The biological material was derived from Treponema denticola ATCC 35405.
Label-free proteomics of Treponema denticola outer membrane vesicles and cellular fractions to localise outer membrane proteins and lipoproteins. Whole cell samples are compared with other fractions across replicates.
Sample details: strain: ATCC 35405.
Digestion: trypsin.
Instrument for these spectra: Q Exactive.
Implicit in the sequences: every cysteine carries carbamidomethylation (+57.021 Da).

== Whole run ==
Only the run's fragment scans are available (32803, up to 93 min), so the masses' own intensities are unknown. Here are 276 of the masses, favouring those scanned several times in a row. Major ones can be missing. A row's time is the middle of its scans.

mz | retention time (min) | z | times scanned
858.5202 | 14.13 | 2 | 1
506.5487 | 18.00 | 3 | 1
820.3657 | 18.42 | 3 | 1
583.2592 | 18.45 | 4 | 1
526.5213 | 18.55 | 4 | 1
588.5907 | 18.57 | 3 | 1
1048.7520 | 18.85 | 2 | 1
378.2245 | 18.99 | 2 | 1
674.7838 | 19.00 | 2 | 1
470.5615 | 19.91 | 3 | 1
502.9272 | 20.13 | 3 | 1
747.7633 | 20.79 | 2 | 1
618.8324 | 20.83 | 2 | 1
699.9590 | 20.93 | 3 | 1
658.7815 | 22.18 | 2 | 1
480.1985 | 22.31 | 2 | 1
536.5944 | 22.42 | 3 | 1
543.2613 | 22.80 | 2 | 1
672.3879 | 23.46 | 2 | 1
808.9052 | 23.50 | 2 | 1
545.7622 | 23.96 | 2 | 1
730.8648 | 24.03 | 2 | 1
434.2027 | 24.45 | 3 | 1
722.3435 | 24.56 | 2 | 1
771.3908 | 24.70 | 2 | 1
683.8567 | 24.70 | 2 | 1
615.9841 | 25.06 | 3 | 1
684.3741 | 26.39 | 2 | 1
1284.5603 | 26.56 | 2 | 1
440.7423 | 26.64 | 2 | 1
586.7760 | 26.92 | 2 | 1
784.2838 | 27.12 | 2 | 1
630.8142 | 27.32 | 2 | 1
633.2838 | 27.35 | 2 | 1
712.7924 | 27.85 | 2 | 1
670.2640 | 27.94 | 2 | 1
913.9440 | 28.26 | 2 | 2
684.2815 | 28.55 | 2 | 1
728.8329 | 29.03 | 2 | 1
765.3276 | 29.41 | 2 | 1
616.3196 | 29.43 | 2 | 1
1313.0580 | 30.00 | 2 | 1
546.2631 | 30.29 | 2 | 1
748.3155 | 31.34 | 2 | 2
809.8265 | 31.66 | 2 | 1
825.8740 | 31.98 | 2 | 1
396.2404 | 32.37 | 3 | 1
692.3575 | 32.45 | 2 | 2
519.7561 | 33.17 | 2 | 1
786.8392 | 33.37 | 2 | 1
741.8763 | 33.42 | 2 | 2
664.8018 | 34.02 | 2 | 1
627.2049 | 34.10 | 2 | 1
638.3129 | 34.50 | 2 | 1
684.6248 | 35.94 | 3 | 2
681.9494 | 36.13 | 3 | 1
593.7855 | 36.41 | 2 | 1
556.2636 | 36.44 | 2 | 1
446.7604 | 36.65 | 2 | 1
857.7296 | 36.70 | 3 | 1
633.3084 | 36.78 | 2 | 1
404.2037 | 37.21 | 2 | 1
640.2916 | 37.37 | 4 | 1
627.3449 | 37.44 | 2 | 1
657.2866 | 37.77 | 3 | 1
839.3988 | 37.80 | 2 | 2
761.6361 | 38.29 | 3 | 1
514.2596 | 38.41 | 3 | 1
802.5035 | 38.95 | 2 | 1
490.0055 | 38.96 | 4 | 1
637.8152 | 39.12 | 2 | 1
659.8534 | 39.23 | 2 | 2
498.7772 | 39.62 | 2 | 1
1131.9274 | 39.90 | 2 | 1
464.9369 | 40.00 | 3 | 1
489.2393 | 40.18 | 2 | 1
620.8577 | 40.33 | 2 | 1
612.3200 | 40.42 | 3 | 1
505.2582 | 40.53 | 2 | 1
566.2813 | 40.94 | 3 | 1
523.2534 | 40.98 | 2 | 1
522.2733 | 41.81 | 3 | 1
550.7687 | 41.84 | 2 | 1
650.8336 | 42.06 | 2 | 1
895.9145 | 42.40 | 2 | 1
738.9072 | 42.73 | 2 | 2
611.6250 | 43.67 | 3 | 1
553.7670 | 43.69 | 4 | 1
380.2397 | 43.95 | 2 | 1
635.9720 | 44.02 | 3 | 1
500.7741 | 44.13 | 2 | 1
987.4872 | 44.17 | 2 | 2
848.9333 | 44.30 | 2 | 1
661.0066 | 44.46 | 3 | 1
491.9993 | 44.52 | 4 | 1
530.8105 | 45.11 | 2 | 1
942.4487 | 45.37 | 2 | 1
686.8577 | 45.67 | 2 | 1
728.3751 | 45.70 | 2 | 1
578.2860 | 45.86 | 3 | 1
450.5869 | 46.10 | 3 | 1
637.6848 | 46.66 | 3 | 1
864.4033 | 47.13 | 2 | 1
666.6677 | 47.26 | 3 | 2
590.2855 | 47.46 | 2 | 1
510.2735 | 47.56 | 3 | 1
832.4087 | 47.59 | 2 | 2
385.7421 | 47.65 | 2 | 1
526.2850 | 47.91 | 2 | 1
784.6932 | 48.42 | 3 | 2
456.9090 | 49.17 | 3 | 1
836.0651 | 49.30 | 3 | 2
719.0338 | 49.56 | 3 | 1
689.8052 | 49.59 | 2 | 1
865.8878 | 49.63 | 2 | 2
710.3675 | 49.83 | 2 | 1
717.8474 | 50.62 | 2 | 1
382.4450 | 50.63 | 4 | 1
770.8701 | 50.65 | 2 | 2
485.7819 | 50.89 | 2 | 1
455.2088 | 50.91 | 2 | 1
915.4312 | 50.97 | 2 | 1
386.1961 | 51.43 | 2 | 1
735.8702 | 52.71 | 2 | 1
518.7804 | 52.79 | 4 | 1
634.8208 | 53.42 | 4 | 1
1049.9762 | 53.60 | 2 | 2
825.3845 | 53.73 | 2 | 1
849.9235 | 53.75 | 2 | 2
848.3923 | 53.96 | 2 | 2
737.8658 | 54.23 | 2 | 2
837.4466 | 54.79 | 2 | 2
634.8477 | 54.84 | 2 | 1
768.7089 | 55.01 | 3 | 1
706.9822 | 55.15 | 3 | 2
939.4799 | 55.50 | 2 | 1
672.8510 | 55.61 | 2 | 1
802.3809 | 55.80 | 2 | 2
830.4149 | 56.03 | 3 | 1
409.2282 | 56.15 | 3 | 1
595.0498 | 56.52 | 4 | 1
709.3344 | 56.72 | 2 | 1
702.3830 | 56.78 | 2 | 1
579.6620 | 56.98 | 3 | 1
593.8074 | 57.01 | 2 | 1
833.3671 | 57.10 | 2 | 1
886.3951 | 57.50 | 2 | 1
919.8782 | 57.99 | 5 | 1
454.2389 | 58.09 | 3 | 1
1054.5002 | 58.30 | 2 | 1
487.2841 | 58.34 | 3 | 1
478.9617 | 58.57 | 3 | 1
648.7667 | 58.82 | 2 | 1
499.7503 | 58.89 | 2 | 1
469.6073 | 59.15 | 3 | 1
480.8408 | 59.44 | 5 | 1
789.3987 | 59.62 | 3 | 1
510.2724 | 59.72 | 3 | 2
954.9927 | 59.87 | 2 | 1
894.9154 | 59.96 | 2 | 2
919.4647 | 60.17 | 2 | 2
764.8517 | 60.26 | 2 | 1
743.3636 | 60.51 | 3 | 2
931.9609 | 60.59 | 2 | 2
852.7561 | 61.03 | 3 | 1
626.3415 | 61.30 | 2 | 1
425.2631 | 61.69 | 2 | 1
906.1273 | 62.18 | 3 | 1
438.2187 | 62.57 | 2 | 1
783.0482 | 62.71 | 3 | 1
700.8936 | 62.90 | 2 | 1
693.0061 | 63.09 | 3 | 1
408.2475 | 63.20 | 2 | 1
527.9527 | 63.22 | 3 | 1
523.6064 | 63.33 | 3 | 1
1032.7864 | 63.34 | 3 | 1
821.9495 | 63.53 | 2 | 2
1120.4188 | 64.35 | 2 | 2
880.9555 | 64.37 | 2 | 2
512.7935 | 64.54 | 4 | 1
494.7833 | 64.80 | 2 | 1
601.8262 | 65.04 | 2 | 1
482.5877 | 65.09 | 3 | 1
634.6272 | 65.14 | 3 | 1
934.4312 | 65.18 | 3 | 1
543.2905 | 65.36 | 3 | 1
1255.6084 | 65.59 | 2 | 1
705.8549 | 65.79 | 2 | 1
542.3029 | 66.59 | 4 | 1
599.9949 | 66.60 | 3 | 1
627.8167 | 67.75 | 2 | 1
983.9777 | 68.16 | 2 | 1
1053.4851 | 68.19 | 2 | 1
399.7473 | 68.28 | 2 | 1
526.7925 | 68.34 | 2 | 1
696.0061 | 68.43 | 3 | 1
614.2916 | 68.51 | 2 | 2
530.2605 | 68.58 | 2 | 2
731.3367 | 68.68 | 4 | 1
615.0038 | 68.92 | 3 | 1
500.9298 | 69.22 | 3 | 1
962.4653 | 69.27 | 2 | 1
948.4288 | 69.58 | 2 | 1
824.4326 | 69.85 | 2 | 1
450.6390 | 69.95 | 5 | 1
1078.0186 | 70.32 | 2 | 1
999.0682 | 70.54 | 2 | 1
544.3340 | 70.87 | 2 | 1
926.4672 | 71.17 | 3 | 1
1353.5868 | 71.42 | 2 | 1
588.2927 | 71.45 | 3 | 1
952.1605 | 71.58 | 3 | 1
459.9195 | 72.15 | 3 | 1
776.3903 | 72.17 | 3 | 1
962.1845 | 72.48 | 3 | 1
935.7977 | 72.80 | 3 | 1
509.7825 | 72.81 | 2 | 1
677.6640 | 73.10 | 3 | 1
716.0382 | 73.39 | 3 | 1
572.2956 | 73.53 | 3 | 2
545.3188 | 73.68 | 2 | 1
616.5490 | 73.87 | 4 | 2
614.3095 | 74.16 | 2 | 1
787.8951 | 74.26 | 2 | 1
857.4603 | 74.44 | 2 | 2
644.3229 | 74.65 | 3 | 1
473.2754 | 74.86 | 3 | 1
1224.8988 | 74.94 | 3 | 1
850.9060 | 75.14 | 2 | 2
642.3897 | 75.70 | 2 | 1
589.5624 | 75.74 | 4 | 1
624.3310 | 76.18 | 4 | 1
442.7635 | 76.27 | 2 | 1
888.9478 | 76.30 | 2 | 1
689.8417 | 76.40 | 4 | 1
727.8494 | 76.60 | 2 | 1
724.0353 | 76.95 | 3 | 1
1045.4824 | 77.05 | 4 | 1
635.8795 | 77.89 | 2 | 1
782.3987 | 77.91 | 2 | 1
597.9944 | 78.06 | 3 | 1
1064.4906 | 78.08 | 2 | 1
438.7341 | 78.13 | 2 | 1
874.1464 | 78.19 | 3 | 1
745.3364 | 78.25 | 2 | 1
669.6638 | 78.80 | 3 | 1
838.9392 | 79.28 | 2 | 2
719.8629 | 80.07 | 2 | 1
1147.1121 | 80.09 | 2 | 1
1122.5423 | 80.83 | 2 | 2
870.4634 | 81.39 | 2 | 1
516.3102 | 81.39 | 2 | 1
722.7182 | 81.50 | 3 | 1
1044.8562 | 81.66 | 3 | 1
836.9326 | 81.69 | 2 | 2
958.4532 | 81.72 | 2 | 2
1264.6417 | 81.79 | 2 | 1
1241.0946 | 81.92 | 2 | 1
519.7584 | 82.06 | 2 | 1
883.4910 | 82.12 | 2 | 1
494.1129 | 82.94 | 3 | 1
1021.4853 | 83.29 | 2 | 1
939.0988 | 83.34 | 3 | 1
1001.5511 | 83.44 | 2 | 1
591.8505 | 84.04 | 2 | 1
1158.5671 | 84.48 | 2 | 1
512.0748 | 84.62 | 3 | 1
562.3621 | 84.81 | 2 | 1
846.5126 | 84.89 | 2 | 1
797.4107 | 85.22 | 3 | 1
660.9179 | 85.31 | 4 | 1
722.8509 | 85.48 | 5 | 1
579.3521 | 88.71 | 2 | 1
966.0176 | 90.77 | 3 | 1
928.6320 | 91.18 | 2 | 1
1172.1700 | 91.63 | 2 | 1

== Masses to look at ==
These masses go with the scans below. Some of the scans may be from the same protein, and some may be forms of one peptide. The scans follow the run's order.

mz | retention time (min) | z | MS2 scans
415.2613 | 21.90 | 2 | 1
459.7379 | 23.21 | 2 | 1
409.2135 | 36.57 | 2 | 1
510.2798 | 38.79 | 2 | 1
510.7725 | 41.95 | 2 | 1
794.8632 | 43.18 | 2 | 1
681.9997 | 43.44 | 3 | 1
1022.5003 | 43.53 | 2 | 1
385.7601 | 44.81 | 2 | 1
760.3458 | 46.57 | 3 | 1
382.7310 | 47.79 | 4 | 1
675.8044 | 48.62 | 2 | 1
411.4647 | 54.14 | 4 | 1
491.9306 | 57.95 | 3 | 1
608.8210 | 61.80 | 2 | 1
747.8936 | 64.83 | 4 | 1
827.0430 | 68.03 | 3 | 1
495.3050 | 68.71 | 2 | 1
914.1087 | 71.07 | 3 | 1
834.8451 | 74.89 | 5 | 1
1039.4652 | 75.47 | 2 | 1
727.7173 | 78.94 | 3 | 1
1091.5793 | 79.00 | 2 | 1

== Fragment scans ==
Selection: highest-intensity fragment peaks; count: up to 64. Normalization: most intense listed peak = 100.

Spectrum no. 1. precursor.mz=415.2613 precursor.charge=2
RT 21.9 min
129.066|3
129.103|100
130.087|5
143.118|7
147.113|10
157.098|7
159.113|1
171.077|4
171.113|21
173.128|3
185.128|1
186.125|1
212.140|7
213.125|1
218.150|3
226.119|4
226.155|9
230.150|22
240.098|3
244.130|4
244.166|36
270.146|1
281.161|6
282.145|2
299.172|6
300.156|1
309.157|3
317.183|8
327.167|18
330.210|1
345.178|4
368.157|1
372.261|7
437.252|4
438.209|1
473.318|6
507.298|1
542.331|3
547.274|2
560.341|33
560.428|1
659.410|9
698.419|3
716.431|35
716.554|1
Identified fragments: y1 +K (147.113), y2 +P (244.166), y3 +K (372.261), y5 +ST (560.341), y6 +V (659.410), y6(2+) (330.210), y7 +G (716.431), b2 +IG (171.113), y1-H2O (129.103), y1-NH3 (130.087), y2-H2O (226.155), y5-H2O (542.331), y7-H2O (698.419), a2 (143.118), internal-GV (157.098), internal-TK-H2O (212.140), internal-GVS-H2O (226.119), internal-TK (230.150), internal-GVS (244.130), internal-STK-H2O (299.172), internal-STK (317.183), internal-GVST (345.178)
Ranked matches:
1) IGVSTKPK | high, 99%
From: OmpA family protein (TDE_2028, Q73L37)

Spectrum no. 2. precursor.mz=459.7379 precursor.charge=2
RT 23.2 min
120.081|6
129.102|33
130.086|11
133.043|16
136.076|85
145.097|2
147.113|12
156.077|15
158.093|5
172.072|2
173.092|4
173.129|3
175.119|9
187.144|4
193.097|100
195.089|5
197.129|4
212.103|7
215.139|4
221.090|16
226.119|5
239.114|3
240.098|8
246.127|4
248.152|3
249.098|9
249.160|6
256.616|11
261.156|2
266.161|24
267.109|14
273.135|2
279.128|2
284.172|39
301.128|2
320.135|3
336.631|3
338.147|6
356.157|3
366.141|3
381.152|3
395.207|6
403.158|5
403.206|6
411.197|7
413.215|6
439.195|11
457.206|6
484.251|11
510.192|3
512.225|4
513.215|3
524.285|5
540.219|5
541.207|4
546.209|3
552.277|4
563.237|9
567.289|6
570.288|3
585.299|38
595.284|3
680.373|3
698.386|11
Identified fragments: y1 +K (147.113), y2 +H (284.172), y3 +E (413.215), y4 +A (484.251), y5 +T (585.299), y6 +I (698.386), b2 +GY (221.090), y1-H2O (129.102), y1-NH3 (130.086), y2-H2O (266.161), y3-H2O (395.207), y5-H2O (567.289), y6-H2O (680.373), a2 (193.097), internal-TA-CO (145.097), internal-TA (173.092), internal-IT-CO (187.144), internal-IT-H2O (197.129), internal-IT (215.139), internal-EH-CO (239.114), internal-EH-H2O (249.098), internal-EH (267.109), internal-AEH-H2O (320.135), internal-AEH (338.147), internal-TAEH (439.195), Imm-Y (136.076)
Ranked matches:
1) GYITAEHK | high, 98%
From: OmpA family protein (TDE_2028, Q73L37)

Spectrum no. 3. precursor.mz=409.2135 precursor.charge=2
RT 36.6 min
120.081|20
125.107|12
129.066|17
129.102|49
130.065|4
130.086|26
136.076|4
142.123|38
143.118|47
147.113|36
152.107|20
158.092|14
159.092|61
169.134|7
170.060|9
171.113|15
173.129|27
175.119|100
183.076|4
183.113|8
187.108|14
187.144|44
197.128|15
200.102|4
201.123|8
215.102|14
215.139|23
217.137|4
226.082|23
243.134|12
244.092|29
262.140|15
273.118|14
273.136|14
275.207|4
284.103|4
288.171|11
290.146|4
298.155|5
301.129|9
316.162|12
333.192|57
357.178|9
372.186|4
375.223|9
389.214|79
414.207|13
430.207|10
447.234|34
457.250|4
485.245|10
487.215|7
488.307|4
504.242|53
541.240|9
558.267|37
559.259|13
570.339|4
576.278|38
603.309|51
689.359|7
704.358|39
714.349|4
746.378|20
Identified fragments: y1 +K (147.113), y2 +W (333.192), y3 +N (447.234), y4 +E (576.278), y5 +I (689.359), y6 +G (746.378), b2 +AG (129.066), y1-H2O (129.102), y1-NH3 (130.086), y2-NH3 (316.162), y3-NH3 (430.207), y4-H2O (558.267), internal-IEN (357.178), Imm-W (159.092)
Ranked matches:
1) AGIENWK | high, 98%
From: OmpA family protein (TDE_2028, Q73L37)

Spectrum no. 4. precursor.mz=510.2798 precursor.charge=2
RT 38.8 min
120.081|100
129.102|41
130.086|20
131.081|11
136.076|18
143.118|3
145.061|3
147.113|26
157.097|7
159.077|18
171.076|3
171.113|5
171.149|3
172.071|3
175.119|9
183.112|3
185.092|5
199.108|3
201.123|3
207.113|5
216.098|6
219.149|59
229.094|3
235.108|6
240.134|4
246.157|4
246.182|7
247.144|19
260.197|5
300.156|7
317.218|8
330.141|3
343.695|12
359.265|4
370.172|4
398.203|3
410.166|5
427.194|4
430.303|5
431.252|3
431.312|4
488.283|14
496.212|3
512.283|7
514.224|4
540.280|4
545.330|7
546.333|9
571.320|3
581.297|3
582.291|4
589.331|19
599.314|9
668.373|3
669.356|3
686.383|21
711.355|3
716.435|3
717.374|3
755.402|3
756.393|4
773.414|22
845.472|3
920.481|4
Identified fragments: y1 +K (147.113), y2 +I (260.197), y3 +G (317.218), y5 +GN (488.283), y6 +T (589.331), y7 +P (686.383), y7(2+) (343.695), y8 +S (773.414), y9 +F (920.481), b2 +VF (247.144), y1-H2O (129.102), y1-NH3 (130.086), y6-H2O (571.320), y7-H2O (668.373), y7-NH3 (669.356), y8-H2O (755.402), y8-NH3 (756.393), a2 (219.149), internal-TG-CO (131.081), internal-GI-CO (143.118), internal-SP-CO (157.097), internal-TG (159.077), internal-GI (171.113), internal-GN (172.071), internal-SP (185.092), internal-PT (199.108), internal-FS-CO (207.113), internal-GNG (229.094), internal-FS (235.108), internal-TGNG (330.141), internal-PTGN (370.172), internal-PTGNG (427.194), internal-PTGNGI (540.280), Imm-F (120.081)
Ranked matches:
1) VFSPTGNGIK | high, 99%
From: OmpA family protein (TDE_2028, Q73L37)

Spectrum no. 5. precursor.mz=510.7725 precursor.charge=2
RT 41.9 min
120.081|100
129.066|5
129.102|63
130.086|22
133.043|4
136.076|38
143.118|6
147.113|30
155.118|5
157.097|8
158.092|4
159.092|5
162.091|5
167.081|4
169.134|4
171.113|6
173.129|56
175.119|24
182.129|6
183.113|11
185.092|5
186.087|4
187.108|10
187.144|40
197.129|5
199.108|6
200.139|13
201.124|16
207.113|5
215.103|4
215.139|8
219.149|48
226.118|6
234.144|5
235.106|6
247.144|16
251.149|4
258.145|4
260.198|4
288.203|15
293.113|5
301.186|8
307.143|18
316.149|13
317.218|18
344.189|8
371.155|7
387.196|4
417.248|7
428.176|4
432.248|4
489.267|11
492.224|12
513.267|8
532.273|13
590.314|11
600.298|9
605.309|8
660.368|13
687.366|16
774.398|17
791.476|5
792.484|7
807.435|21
Against scan 4, this peptide measures about 0.99 Da heavier. Recurring here: scan 4's b2, y1, y2 and y3. Moved by the same mass, divided by the ion's charge: that scan's y5 to 489.267, y6 to 590.314, y7 to 687.366, y7(2+) to 344.189, y8 to 774.398.
Identified fragments: y1 +K (147.113), y2 +I (260.198), y3 +G (317.218), y4 +N(+0.98) (432.248), y5 +G (489.267), y6 +T (590.314), y7 +P (687.366), y7(2+) (344.189), y8 +S (774.398), b2 +VF (247.144), b5 +SPT (532.273), y1-H2O (129.102), y1-NH3 (130.086), a2 (219.149), internal-PTGN(+0.98) (371.155), internal-PTGN(+0.98)G (428.176), Imm-F (120.081)
Ranked matches:
1) VFSPTGN(+0.98)GIK | high, 99%
From: OmpA family protein (TDE_2028, Q73L37)

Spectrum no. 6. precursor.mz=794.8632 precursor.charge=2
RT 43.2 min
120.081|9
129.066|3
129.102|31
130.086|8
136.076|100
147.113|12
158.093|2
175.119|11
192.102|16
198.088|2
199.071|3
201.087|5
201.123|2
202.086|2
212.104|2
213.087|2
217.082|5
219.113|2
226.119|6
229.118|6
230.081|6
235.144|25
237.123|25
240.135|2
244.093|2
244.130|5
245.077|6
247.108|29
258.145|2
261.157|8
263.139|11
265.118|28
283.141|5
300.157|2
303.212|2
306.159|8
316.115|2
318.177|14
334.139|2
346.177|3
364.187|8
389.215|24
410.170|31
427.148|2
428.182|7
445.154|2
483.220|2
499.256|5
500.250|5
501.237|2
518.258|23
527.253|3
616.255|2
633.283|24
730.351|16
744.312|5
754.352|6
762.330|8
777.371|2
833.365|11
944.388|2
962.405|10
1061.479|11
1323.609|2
Identified fragments: y1 +K (147.113), y2 +N (261.157), y3 +G (318.177), y4 +A (389.215), y5 +E (518.258), y6 +D (633.283), y7 +E (762.330), y8 +A (833.365), y9 +E (962.405), y10 +V (1061.479), y12 +YV (1323.609), b2 +YT (265.118), b3 +Y (428.182), b4 +V (527.253), y1-H2O (129.102), y1-NH3 (130.086), y2-NH3 (244.130), y5-H2O (500.250), y5-NH3 (501.237), y6-NH3 (616.255), y7-H2O (744.312), y9-H2O (944.388), b2-H2O (247.108), b3-H2O (410.170), a2 (237.123), a4 (499.256), internal-AG (129.066), internal-EA (201.087), internal-VE-CO (201.123), internal-ED-CO (217.082), internal-VE (229.118), internal-YV-CO (235.144), internal-ED (245.077), internal-YV (263.139), internal-VEA (300.157), internal-AED (316.115), internal-TYV-H2O (346.177), internal-TYV (364.187), internal-EAED (445.154), Imm-Y (136.076)
Ranked matches:
1) YTYVVEAEDEAGNK as its M+1 isotope | high, 99%
From: OmpA family protein (TDE_2028, Q73L37)

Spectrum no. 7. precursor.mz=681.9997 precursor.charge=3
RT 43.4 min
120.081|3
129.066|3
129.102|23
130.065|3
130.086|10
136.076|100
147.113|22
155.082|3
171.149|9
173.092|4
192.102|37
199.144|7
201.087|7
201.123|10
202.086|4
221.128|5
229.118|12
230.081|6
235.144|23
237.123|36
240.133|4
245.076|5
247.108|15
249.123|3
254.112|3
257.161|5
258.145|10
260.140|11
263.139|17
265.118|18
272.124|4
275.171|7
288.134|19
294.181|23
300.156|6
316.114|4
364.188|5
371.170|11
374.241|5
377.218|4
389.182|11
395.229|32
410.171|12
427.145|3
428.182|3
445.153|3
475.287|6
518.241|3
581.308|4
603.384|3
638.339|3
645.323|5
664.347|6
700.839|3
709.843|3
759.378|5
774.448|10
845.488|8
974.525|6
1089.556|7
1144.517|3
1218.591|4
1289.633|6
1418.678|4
Identified fragments: y1 +K (147.113), y2 +Q (275.171), y3 +V (374.241), y4 +T (475.287), y5 +K (603.384), y7 +GN (774.448), y8 +A (845.488), y9 +E (974.525), y10 +D (1089.556), y11 +E (1218.591), y12 +A (1289.633), y12(2+) (645.323), y13 +E (1418.678), y13(2+) (709.843), y14(2+) +V (759.378), b2 +YT (265.118), b3 +Y (428.182), y1-H2O (129.102), y1-NH3 (130.086), y2-H2O (257.161), y2-NH3 (258.145), y13-H2O(2+) (700.839), b2-H2O (247.108), b3-H2O (410.171), a2 (237.123), internal-AG (129.066), internal-VV-CO (171.149), internal-EA-CO (173.092), internal-VV (199.144), internal-EA (201.087), internal-TV (201.123), internal-VE (229.118), internal-YV-CO (235.144), internal-ED (245.076), internal-YV (263.139), internal-VEA (300.156), internal-AED (316.114), internal-TYV (364.188), Imm-Y (136.076)
Ranked matches:
1) YTYVVEAEDEAGNKTVQK | high, 99%
From: OmpA family protein (TDE_2028, Q73L37)

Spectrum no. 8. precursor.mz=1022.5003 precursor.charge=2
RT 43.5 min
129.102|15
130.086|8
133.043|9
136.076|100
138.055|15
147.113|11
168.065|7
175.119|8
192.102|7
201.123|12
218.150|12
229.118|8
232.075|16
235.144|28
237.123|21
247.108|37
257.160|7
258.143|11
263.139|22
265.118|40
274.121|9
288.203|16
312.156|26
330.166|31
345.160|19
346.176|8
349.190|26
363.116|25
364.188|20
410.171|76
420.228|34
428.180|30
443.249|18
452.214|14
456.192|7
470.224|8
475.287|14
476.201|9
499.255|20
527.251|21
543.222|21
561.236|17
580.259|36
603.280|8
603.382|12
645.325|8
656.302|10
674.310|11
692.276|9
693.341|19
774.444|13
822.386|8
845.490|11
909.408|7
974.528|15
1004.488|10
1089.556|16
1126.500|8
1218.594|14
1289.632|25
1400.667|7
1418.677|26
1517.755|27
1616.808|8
Same neutral mass as scan 7, at another charge and at about the same time. The peaks in common include scan 7's y7, y8, y9, y10, y11, y12, y12(2+) and y13.
Identified fragments: y1 +K (147.113), y4 +TVQ (475.287), y5 +K (603.382), y7 +GN (774.444), y8 +A (845.490), y9 +E (974.528), y10 +D (1089.556), y11 +E (1218.594), y12 +A (1289.632), y12(2+) (645.325), y13 +E (1418.677), y14 +V (1517.755), y15 +V (1616.808), b2 +YT (265.118), b3 +Y (428.180), b4 +V (527.251), y1-H2O (129.102), y1-NH3 (130.086), y2-H2O (257.160), y2-NH3 (258.143), y13-H2O (1400.667), b2-H2O (247.108), b3-H2O (410.171), a2 (237.123), a4 (499.255), internal-TV (201.123), internal-VE (229.118), internal-YV-CO (235.144), internal-YV (263.139), internal-TYV-H2O (346.176), internal-TYV (364.188), Imm-Y (136.076)
Ranked matches:
1) YTYVVEAEDEAGNKTVQK | high, 99%
From: OmpA family protein (TDE_2028, Q73L37)

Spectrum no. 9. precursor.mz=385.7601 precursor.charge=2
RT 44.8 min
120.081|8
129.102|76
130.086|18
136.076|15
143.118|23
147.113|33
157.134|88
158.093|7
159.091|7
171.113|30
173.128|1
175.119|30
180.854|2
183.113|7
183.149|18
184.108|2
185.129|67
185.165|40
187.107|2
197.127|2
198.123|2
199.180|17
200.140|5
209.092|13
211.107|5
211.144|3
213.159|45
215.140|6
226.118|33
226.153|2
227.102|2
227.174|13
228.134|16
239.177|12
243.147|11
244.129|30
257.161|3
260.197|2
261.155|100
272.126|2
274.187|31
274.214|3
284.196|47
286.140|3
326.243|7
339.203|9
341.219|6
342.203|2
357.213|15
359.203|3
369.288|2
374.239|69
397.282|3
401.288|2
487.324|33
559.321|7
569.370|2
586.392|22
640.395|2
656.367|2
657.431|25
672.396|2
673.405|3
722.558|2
Identified fragments: y1 +K (147.113), y2 +N (261.155), y3 +L (374.239), y4 +I (487.324), y5 +V (586.392), y6 +A (657.431), b2 +IA (185.129), b3 +V (284.196), b4 +I (397.282), y1-H2O (129.102), y1-NH3 (130.086), y2-H2O (243.147), y2-NH3 (244.129), y3-NH3 (357.213), y5-NH3 (569.370), a2 (157.134), a4 (369.288), internal-AV-CO (143.118), internal-AV (171.113), internal-VI-CO (185.165), internal-IL-CO (199.180), internal-LN-CO (200.140), internal-VI (213.159), internal-IL (227.174), internal-LN (228.134), internal-VIL (326.243), internal-ILN (341.219)
Ranked matches:
1) IAVILNK | high, 99%
From: OmpA family protein (TDE_2028, Q73L37)

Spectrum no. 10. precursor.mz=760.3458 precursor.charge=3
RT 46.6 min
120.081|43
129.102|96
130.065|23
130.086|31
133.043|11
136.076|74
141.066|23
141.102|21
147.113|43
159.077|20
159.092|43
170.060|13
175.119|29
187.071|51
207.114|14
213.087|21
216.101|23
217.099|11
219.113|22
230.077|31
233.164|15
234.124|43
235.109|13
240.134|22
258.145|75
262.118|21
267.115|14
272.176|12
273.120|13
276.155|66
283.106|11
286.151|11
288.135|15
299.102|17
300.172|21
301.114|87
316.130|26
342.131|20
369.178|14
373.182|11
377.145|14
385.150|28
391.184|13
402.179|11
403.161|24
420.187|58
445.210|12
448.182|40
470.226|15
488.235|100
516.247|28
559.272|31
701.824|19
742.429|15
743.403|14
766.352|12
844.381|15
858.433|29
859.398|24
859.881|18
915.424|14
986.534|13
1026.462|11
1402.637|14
Identified fragments: y1 +K (147.113), y2 +E (276.155), y3 +D (391.184), y4 +P (488.235), y5 +A (559.272), y8 +GNK (858.433), y9 +K (986.534), y13 (1402.637), y13(2+) (701.824), y14(2+) +E (766.352), b2 +AD (187.071), b3 +N (301.114), b4 +F (448.182), y1-H2O (129.102), y1-NH3 (130.086), y2-H2O (258.145), y4-H2O (470.226), b3-H2O (283.106), a2 (159.077), a3 (273.120), a4 (420.187), internal-PD (213.087), internal-DN (230.077), internal-NF-CO (234.124), internal-NF (262.118), internal-IW-CO (272.176), internal-WE-CO (288.135), internal-IW (300.172), internal-WE (316.130), internal-PDE (342.131), internal-DNF (377.145), Imm-F (120.081), Imm-W (159.092)
Ranked matches:
1) ADNFIWEADDDKGNKAPDEK as its M+1 isotope | high, 99%
From: OmpA family protein (TDE_2028, Q73L37)

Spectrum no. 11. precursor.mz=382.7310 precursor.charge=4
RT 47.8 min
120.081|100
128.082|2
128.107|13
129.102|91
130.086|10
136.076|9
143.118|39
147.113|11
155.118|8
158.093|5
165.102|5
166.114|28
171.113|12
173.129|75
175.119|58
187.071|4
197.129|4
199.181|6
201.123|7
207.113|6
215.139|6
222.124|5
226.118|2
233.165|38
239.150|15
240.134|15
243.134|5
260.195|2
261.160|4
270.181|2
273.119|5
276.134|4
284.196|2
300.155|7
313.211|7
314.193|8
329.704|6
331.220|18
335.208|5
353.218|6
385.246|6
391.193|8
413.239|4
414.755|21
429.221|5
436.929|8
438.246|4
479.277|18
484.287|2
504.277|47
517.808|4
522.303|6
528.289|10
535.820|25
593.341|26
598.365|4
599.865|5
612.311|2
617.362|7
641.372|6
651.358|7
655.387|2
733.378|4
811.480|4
Identified fragments: y1 +R (175.119), y2 +R (331.220), y2(2+) (166.114), y5(2+) +IVD (329.704), y7(2+) +GI (414.755), y8(2+) +E (479.277), y9(2+) +L (535.820), y10(2+) +K (599.865), b2 +TV (201.123), y1-NH3 (158.093), y2-H2O (313.211), y2-NH3 (314.193), y3-NH3 (429.221), y4-NH3 (528.289), y5-NH3 (641.372), y7-NH3 (811.480), y11-NH3(2+) (655.387), a2 (173.129), internal-GII (284.196), internal-LEG (300.155), internal-LEGI (413.239), internal-IVDR (484.287)
Ranked matches:
1) TVQKLEGIIVDRR as its M+1 isotope | high, 99%
From: OmpA family protein (TDE_2028, Q73L37)

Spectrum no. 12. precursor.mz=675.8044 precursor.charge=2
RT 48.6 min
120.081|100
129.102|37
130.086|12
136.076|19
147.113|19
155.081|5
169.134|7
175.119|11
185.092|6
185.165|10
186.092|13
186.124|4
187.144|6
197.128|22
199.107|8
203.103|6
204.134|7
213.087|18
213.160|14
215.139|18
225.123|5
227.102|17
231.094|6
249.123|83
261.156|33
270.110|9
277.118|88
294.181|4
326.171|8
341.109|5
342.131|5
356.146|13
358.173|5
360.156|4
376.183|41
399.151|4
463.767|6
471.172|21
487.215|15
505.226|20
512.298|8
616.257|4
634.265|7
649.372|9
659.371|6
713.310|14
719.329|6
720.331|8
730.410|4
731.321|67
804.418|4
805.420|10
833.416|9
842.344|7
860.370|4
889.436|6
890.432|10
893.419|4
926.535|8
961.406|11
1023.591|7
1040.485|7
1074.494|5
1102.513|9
Identified fragments: y1 +K (147.113), y2 +G (204.134), y3 +G (261.156), y4 +N(+0.98) (376.183), y5 +E (505.226), y6 +E (634.265), y7 +P (731.321), y8 +E (860.370), y9 +T (961.406), y10 +I (1074.494), b2 +FE (277.118), y1-H2O (129.102), y1-NH3 (130.086), y2-H2O (186.124), y4-H2O (358.173), y5-H2O (487.215), y6-H2O (616.257), y7-H2O (713.310), a2 (249.123), internal-IT-CO (187.144), internal-IT-H2O (197.128), internal-EP-CO (199.107), internal-IT (215.139), internal-EP (227.102), internal-EPE (356.146), internal-PEEN(+0.98) (471.172), Imm-F (120.081)
Ranked matches:
1) FEITEPEEN(+0.98)GGK | high, 99%
From: OmpA family protein (TDE_2028, Q73L37)

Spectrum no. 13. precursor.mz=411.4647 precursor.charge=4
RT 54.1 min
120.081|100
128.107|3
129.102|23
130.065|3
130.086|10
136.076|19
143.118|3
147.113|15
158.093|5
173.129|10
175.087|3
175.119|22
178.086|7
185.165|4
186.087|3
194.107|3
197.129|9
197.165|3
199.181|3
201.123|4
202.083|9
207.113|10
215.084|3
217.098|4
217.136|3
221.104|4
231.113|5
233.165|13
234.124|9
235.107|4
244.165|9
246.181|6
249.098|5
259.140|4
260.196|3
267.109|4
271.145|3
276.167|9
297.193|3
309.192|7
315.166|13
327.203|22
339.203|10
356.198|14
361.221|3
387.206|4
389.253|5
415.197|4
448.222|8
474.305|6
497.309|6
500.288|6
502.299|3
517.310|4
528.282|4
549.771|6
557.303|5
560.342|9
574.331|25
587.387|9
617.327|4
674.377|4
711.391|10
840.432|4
Identified fragments: none made
Ranked matches: no peptide assigned

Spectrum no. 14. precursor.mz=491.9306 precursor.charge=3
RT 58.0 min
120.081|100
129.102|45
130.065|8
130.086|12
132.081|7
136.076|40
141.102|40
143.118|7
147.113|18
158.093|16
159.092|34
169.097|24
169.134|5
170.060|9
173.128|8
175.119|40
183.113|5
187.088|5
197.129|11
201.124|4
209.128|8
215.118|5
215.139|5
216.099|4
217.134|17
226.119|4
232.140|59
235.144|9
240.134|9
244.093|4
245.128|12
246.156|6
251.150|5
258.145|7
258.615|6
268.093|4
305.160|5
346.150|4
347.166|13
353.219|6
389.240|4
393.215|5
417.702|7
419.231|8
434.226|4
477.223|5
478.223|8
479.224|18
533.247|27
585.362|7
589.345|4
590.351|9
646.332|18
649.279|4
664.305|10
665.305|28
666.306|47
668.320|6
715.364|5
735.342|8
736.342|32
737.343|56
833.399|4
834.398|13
Identified fragments: y1 +R (175.119), y2 +G (232.140), y3 +D (347.166), y4 +W (533.247), y5 +I (646.332), b2 +EK (258.145), b6 (715.364), y1-NH3 (158.093), y4-NH3(2+) (258.615), b2-H2O (240.134), b3-H2O (353.219), Imm-W (159.092)
Ranked matches:
1) EKITNELIWDGR | high, 98%
From: OmpA family protein (TDE_2028, Q73L37)

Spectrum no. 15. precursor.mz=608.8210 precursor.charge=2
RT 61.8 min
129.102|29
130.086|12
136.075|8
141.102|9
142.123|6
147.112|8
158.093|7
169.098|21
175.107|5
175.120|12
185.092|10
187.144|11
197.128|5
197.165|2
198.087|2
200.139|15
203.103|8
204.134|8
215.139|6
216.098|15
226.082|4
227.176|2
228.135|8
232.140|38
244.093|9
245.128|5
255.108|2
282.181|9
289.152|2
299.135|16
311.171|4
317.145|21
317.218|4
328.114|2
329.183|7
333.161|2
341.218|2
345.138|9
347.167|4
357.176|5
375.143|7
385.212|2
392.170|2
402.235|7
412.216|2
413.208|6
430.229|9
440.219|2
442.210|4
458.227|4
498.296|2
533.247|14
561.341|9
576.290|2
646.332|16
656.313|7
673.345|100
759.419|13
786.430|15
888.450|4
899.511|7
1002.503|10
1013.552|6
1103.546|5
Compared with scan 14, the neutral mass is about 257.14 Da lighter. Shared peaks include scan 14's y1, y2, y3, y4 and y5. Shifted by that mass: that scan's b6 to 458.227 (b4 here).
Identified fragments: y1 +R (175.120), y2 +G (232.140), y3 +D (347.167), y4 +W (533.247), y5 +I (646.332), y6 +L (759.419), y7 +E (888.450), y8 +N (1002.503), y9 +T (1103.546), b2 +IT (215.139), b3 +N (329.183), b4 +E (458.227), y1-NH3 (158.093), b2-H2O (197.128), b3-H2O (311.171), b4-H2O (440.219), a2 (187.144), a4 (430.229), internal-TNE (345.138), internal-NEL (357.176)
Ranked matches:
1) ITNELIWDGR | high, 99%
From: OmpA family protein (TDE_2028, Q73L37)

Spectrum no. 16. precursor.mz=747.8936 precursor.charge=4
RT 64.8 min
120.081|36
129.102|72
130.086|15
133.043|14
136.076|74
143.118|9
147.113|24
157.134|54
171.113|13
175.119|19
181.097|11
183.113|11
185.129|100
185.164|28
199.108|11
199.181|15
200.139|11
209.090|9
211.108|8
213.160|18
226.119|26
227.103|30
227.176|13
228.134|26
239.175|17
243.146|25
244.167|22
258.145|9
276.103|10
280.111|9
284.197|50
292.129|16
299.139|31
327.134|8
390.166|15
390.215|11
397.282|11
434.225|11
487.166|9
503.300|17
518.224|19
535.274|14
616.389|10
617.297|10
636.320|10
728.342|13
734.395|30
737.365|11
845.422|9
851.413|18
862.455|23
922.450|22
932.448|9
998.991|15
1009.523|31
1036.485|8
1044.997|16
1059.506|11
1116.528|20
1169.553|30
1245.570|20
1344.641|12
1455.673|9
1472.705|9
Identified fragments: y1 +K (147.113), y4 +GTE (434.225), y5 +T (535.274), y6 +T (636.320), y7 +T (737.365), y8 +N (851.413), y9 +A (922.450), y10 +H (1059.506), y11 +G (1116.528), y12 +E (1245.570), y13 +V (1344.641), y14 +Q (1472.705), y19(2+) (1044.997), b2 +IA (185.129), b3 +V (284.197), b4 +I (397.282), y1-H2O (129.102), y1-NH3 (130.086), y2-H2O (258.145), y14-NH3 (1455.673), y14-NH3(2+) (728.342), y19-NH3(2+) (1036.485), a2 (157.134), internal-AV-CO (143.118), internal-AV (171.113), internal-VI-CO (185.164), internal-PE-CO (199.108), internal-IL-CO (199.181), internal-LN-CO (200.139), internal-PE-H2O (209.090), internal-VI (213.160), internal-PE (227.103), internal-IL (227.176), internal-LN (228.134), internal-NK (243.146), internal-YQ (292.129), internal-PEY (390.166), internal-NKF (390.215), internal-LNKF (503.300), internal-PEYQ (518.224), internal-PEYQV (617.297), Imm-F (120.081), Imm-Y (136.076)
Ranked matches:
1) IAVILNKFPEYQVQVEGHANTTTGTEK as its M+1 isotope | high, 98%
From: OmpA family protein (TDE_2028, Q73L37)

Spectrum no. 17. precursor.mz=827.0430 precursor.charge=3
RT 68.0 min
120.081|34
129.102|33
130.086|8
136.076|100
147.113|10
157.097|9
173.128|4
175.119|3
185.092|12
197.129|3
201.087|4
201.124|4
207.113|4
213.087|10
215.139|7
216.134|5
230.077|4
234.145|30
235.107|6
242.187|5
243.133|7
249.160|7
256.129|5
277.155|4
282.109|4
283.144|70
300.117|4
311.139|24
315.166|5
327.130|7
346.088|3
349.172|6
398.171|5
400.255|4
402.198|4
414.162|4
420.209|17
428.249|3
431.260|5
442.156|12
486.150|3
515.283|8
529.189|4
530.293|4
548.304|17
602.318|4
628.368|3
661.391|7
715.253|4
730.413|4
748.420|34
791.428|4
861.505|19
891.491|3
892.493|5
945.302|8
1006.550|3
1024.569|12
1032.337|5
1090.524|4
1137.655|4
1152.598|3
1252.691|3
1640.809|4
Identified fragments: y1 +K (147.113), y2 +S (234.145), y3 +D (349.172), y4 +A (420.209), y5 +K (548.304), y6 +L (661.391), y7 +S (748.420), y8 +I (861.505), y8(2+) (431.260), y9 +Y (1024.569), y10 +L (1137.655), y15 (1640.809), b2 +YF (311.139), b3 +S (398.171), y1-H2O (129.102), y1-NH3 (130.086), y2-H2O (216.134), y4-H2O (402.198), y5-H2O (530.293), y7-H2O (730.413), y9-H2O (1006.550), a2 (283.144), internal-SP-CO (157.097), internal-IS-CO (173.128), internal-SP (185.092), internal-IS (201.124), internal-FS-CO (207.113), internal-PD (213.087), internal-DN (230.077), internal-FS (235.107), internal-LK (242.187), internal-LY-CO (249.160), internal-LY (277.155), internal-SPD-H2O (282.109), internal-SPD (300.117), internal-KAD (315.166), internal-PDN (327.130), internal-DDD (346.088), internal-SLKA (400.255), internal-SPDN (414.162), internal-LKAD (428.249), internal-PDND (442.156), Imm-F (120.081), Imm-Y (136.076)
Ranked matches:
1) YFSPDNDGTDDDLYISLKADSK | high, 99%
From: OmpA family protein (TDE_2028, Q73L37)

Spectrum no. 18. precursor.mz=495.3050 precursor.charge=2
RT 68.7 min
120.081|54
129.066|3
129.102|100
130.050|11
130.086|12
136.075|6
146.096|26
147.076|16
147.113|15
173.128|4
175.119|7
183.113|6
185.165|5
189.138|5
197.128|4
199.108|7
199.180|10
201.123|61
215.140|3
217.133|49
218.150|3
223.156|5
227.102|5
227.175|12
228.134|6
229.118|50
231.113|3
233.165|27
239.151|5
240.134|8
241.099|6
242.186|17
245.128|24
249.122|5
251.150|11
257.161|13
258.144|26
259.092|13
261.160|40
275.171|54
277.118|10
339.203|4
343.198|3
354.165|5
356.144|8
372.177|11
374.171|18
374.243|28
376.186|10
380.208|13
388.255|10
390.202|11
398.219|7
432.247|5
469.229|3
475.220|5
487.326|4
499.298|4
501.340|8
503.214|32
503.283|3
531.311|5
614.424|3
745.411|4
Identified fragments: y1 +Q (147.076), y2 +K (275.171), y3 +I (388.255), y4 +L (501.340), y5 +I (614.424), b2 +VE (229.118), b3 +F (376.186), y1-H2O (129.066), y1-NH3 (130.050), y2-H2O (257.161), y2-NH3 (258.144), a2 (201.123), internal-FIL (374.243), internal-EFI (390.202), internal-FILI (487.326), internal-EFIL (503.283), Imm-F (120.081)
Ranked matches:
1) VEFILIKQ | high, 99%
From: OmpA family protein (TDE_2028, Q73L37)

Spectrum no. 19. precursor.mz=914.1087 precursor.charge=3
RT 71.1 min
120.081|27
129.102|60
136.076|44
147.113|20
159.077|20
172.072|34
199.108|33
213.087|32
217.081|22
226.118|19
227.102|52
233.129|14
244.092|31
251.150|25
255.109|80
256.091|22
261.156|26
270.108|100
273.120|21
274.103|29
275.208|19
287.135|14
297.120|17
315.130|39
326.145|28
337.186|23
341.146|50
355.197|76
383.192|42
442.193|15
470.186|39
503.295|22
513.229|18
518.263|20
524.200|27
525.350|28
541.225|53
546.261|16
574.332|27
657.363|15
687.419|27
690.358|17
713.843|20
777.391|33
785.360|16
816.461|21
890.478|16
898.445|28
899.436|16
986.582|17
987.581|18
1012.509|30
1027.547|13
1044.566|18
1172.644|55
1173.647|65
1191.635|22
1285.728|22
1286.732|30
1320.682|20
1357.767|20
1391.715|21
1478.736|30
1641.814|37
Identified fragments: y1 +K (147.113), y2 +N (261.156), y4 +NK (503.295), y5 +A (574.332), y6 +L (687.419), y7 +E (816.461), y9 +EV (1044.566), y10 +F (1191.635), y11 +E (1320.682), y12 +A (1391.715), y13 +S (1478.736), y14 +Y (1641.814), y18(2+) (1012.509), b2 +NG (172.072), b3 +T (273.120), y1-H2O (129.102), y9-NH3 (1027.547), b3-H2O (255.109), b3-NH3 (256.091), b4-H2O (326.145), internal-PDG (270.108), internal-SEG (274.103), internal-EGVP (383.192), Imm-F (120.081), Imm-Y (136.076)
Ranked matches:
1) NGTASEGVPDGIYSAEFEVELANKNK as its M+1 isotope | high, 99%
From: OmpA family protein (TDE_2028, Q73L37)

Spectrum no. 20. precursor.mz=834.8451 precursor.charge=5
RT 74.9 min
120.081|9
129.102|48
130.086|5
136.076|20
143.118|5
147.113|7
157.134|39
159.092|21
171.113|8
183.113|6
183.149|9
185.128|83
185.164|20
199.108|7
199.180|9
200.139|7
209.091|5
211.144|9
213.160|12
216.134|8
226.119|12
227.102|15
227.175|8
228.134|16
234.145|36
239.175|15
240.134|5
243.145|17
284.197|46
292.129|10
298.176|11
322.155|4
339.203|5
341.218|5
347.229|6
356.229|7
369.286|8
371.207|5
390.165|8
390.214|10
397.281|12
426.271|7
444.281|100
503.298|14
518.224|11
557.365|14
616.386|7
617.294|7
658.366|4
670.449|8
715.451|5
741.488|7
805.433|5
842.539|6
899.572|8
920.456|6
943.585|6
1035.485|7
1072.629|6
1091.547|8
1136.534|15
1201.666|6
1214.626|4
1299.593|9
Compared with scan 9, the neutral mass is about 3399.68 Da heavier. Shared peaks include that scan's b2, b3, b4 and y1.
Identified fragments: y1 +K (147.113), y2 +S (234.145), y3 +L (347.229), y4 +P (444.281), y5 +L (557.365), y6 +L (670.449), y7 +A (741.488), y8 +T (842.539), y9 +T (943.585), y10 +E (1072.629), y11 +E (1201.666), b2 +IA (185.128), b3 +V (284.197), b4 +I (397.281), b8 (899.572), y1-H2O (129.102), y1-NH3 (130.086), y2-H2O (216.134), y4-H2O (426.271), a2 (157.134), a4 (369.286), internal-AV-CO (143.118), internal-AV (171.113), internal-LP-CO (183.149), internal-VI-CO (185.164), internal-PE-CO (199.108), internal-IL-CO (199.180), internal-LN-CO (200.139), internal-PE-H2O (209.091), internal-LP (211.144), internal-VI (213.160), internal-PE (227.102), internal-IL (227.175), internal-LN (228.134), internal-NK (243.145), internal-YQ (292.129), internal-PLS (298.176), internal-ILN (341.218), internal-LNK (356.229), internal-PEY (390.165), internal-NKF (390.214), internal-LNKF (503.298), internal-PEYQ (518.224), internal-PEYQV (617.294), Imm-F (120.081), Imm-Y (136.076)
Ranked matches:
1) IAVILNKFPEYQVQVEGHANTTTGTEKEETTALLPLSK | fairly high, 90%
From: OmpA family protein (TDE_2028, Q73L37)

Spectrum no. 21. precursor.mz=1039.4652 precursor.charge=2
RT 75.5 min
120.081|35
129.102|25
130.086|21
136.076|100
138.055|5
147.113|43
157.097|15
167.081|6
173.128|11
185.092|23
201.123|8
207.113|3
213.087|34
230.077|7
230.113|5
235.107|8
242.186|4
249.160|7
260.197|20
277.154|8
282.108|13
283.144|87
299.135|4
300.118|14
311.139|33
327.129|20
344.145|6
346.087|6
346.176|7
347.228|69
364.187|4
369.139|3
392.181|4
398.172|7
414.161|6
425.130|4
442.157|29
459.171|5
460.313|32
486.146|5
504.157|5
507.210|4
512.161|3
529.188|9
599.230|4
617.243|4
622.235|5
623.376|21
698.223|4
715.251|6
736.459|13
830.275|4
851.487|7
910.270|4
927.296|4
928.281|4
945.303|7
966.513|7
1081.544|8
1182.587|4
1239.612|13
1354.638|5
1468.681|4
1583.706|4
Relative to scan 17, this peptide measures about 401.19 Da lighter. The peaks in common include scan 17's b2, b3 and y1. Moved by the same mass: that scan's y6 to 260.197 (y2 here), y7 to 347.228 (y3 here), y8 to 460.313 (y4 here), y9 to 623.376 (y5 here), y10 to 736.459 (y6 here).
Identified fragments: y1 +K (147.113), y2 +L (260.197), y3 +S (347.228), y4 +I (460.313), y5 +Y (623.376), y6 +L (736.459), y7 +D (851.487), y8 +D (966.513), y9 +D (1081.544), y10 +T (1182.587), y11 +G (1239.612), y12 +D (1354.638), y13 +N (1468.681), y14 +D (1583.706), b2 +YF (311.139), b3 +S (398.172), y1-H2O (129.102), y1-NH3 (130.086), y2-H2O (242.186), a2 (283.144), internal-SP-CO (157.097), internal-SP-H2O (167.081), internal-IS-CO (173.128), internal-SP (185.092), internal-IS (201.123), internal-FS-CO (207.113), internal-PD (213.087), internal-DN (230.077), internal-FS (235.107), internal-LY-CO (249.160), internal-LY (277.154), internal-SPD-H2O (282.108), internal-SPD (300.118), internal-PDN (327.129), internal-DDL (344.145), internal-DDD (346.087), internal-YIS-H2O (346.176), internal-YIS (364.187), internal-DLY (392.181), internal-SPDN (414.161), internal-PDND (442.157), internal-DDDL (459.171), internal-DDLY (507.210), Imm-F (120.081), Imm-Y (136.076)
Ranked matches:
1) YFSPDNDGTDDDLYISLK | high, 99%
From: OmpA family protein (TDE_2028, Q73L37)

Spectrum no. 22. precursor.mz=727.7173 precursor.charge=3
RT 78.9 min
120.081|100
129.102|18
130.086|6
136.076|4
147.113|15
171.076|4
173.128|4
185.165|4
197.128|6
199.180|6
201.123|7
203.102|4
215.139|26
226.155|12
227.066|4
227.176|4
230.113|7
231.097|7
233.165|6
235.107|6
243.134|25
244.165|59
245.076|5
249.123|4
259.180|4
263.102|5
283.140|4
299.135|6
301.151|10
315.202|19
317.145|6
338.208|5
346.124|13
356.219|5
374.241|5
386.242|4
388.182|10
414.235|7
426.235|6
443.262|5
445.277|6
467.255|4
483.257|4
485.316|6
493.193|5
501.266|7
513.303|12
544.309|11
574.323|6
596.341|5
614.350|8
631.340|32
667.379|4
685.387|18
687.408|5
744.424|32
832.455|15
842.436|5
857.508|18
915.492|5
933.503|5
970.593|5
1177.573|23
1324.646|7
Identified fragments: y1 +K (147.113), y2 +P (244.165), y3 +A (315.202), y4 +Q (443.262), y5 +T (544.309), y6 +S (631.340), y7 +L (744.424), y8 +I (857.508), b3 +KGD (301.151), b4 +I (414.235), b5 +V (513.303), b6 +T (614.350), b7 +A (685.387), b8 +F (832.455), b9 +T (933.503), b9(2+) (467.255), b11 +ED (1177.573), b12 +F (1324.646), y1-H2O (129.102), y1-NH3 (130.086), y2-H2O (226.155), y4-NH3 (426.235), b3-H2O (283.140), b6-H2O (596.341), b7-H2O (667.379), b9-H2O (915.492), a4 (386.242), internal-VT-CO (173.128), internal-IL-CO (199.180), internal-VT (201.123), internal-TE-CO (203.102), internal-ED-H2O (227.066), internal-IL (227.176), internal-TQ (230.113), internal-TE (231.097), internal-DF-CO (235.107), internal-ED (245.076), internal-FT (249.123), internal-DF (263.102), internal-STQ-H2O (299.135), internal-STQ (317.145), internal-TED (346.124), internal-FIL (374.241), internal-STQA (388.182), internal-FTED (493.193), Imm-F (120.081)
Ranked matches:
1) KGDIVTAFTEDFILSTQAPK | high, 99%
From: OmpA family protein (TDE_2028, Q73L37)

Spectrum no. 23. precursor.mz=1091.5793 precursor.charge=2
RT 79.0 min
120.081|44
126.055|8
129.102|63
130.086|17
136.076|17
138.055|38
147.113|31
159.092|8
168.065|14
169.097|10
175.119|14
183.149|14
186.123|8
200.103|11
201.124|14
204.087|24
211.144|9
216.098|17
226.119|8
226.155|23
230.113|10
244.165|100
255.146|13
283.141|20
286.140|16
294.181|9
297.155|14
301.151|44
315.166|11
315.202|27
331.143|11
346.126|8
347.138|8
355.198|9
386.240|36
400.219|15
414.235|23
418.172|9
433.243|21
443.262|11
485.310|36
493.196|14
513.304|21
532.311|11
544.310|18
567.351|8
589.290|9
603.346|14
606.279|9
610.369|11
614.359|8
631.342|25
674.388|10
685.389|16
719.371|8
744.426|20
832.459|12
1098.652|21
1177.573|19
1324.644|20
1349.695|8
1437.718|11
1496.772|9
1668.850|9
Identified fragments: y1 +K (147.113), y2 +P (244.165), y3 +A (315.202), y4 +Q (443.262), y5 +T (544.310), y6 +S (631.342), y7 +L (744.426), y12 (1349.695), y13 +F (1496.772), y15 +TA (1668.850), b2 +KG (186.123), b3 +D (301.151), b4 +I (414.235), b5 +V (513.304), b7 +TA (685.389), b8 +F (832.459), b11 +TED (1177.573), b11(2+) (589.290), b12 +F (1324.644), b13 +I (1437.718), b13(2+) (719.371), y1-H2O (129.102), y1-NH3 (130.086), y2-H2O (226.155), b2-NH3 (169.097), b3-H2O (283.141), a4 (386.240), a5 (485.310), internal-QA (200.103), internal-VT (201.124), internal-TQ (230.113), internal-GDI (286.140), internal-QAP (297.155), internal-TED (346.126), internal-FTED (493.196), Imm-F (120.081)
Ranked matches:
1) KGDIVTAFTEDFILSTQAPK as its M+1 isotope | high, 99%
From: OmpA family protein (TDE_2028, Q73L37)

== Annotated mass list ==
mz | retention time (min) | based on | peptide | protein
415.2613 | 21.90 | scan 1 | IGVSTKPK | OmpA family protein (Q73L37)
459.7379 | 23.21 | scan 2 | GYITAEHK | OmpA family protein (Q73L37)
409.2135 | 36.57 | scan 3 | AGIENWK | OmpA family protein (Q73L37)
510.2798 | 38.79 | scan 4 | VFSPTGNGIK | OmpA family protein (Q73L37)
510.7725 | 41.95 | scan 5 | VFSPTGN(+0.98)GIK | OmpA family protein (Q73L37)
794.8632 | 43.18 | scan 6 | YTYVVEAEDEAGNK as its M+1 isotope | OmpA family protein (Q73L37)
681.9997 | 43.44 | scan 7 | YTYVVEAEDEAGNKTVQK | OmpA family protein (Q73L37)
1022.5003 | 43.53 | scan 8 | YTYVVEAEDEAGNKTVQK | OmpA family protein (Q73L37)
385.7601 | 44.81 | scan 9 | IAVILNK | OmpA family protein (Q73L37)
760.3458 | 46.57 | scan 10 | ADNFIWEADDDKGNKAPDEK as its M+1 isotope | OmpA family protein (Q73L37)
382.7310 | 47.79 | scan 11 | TVQKLEGIIVDRR as its M+1 isotope | OmpA family protein (Q73L37)
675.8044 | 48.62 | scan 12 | FEITEPEEN(+0.98)GGK | OmpA family protein (Q73L37)
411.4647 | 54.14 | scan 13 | unknown | -
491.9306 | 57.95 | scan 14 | EKITNELIWDGR | OmpA family protein (Q73L37)
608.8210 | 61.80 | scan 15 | ITNELIWDGR | OmpA family protein (Q73L37)
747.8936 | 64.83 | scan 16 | IAVILNKFPEYQVQVEGHANTTTGTEK as its M+1 isotope | OmpA family protein (Q73L37)
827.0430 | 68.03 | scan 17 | YFSPDNDGTDDDLYISLKADSK | OmpA family protein (Q73L37)
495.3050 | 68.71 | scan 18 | VEFILIKQ | OmpA family protein (Q73L37)
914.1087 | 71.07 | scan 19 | NGTASEGVPDGIYSAEFEVELANKNK as its M+1 isotope | OmpA family protein (Q73L37)
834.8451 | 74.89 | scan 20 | IAVILNKFPEYQVQVEGHANTTTGTEKEETTALLPLSK | OmpA family protein (Q73L37)
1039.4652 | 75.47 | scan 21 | YFSPDNDGTDDDLYISLK | OmpA family protein (Q73L37)
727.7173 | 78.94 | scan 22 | KGDIVTAFTEDFILSTQAPK | OmpA family protein (Q73L37)
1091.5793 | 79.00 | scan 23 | KGDIVTAFTEDFILSTQAPK as its M+1 isotope | OmpA family protein (Q73L37)

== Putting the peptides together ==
- Scans 1, 2, 3, 4, 5, 6, 7, 8, 9, 10, 11, 12, 14, 15, 16, 17, 18, 19, 20, 21, 22 and 23: 19 peptides of OmpA family protein (TDE_2028, Q73L37). These scans cover residues 846-871, 941-987, 991-1008, 1080-1148, 1157-1168, 1248-1285 and 1331-1338 of its 1338 residues.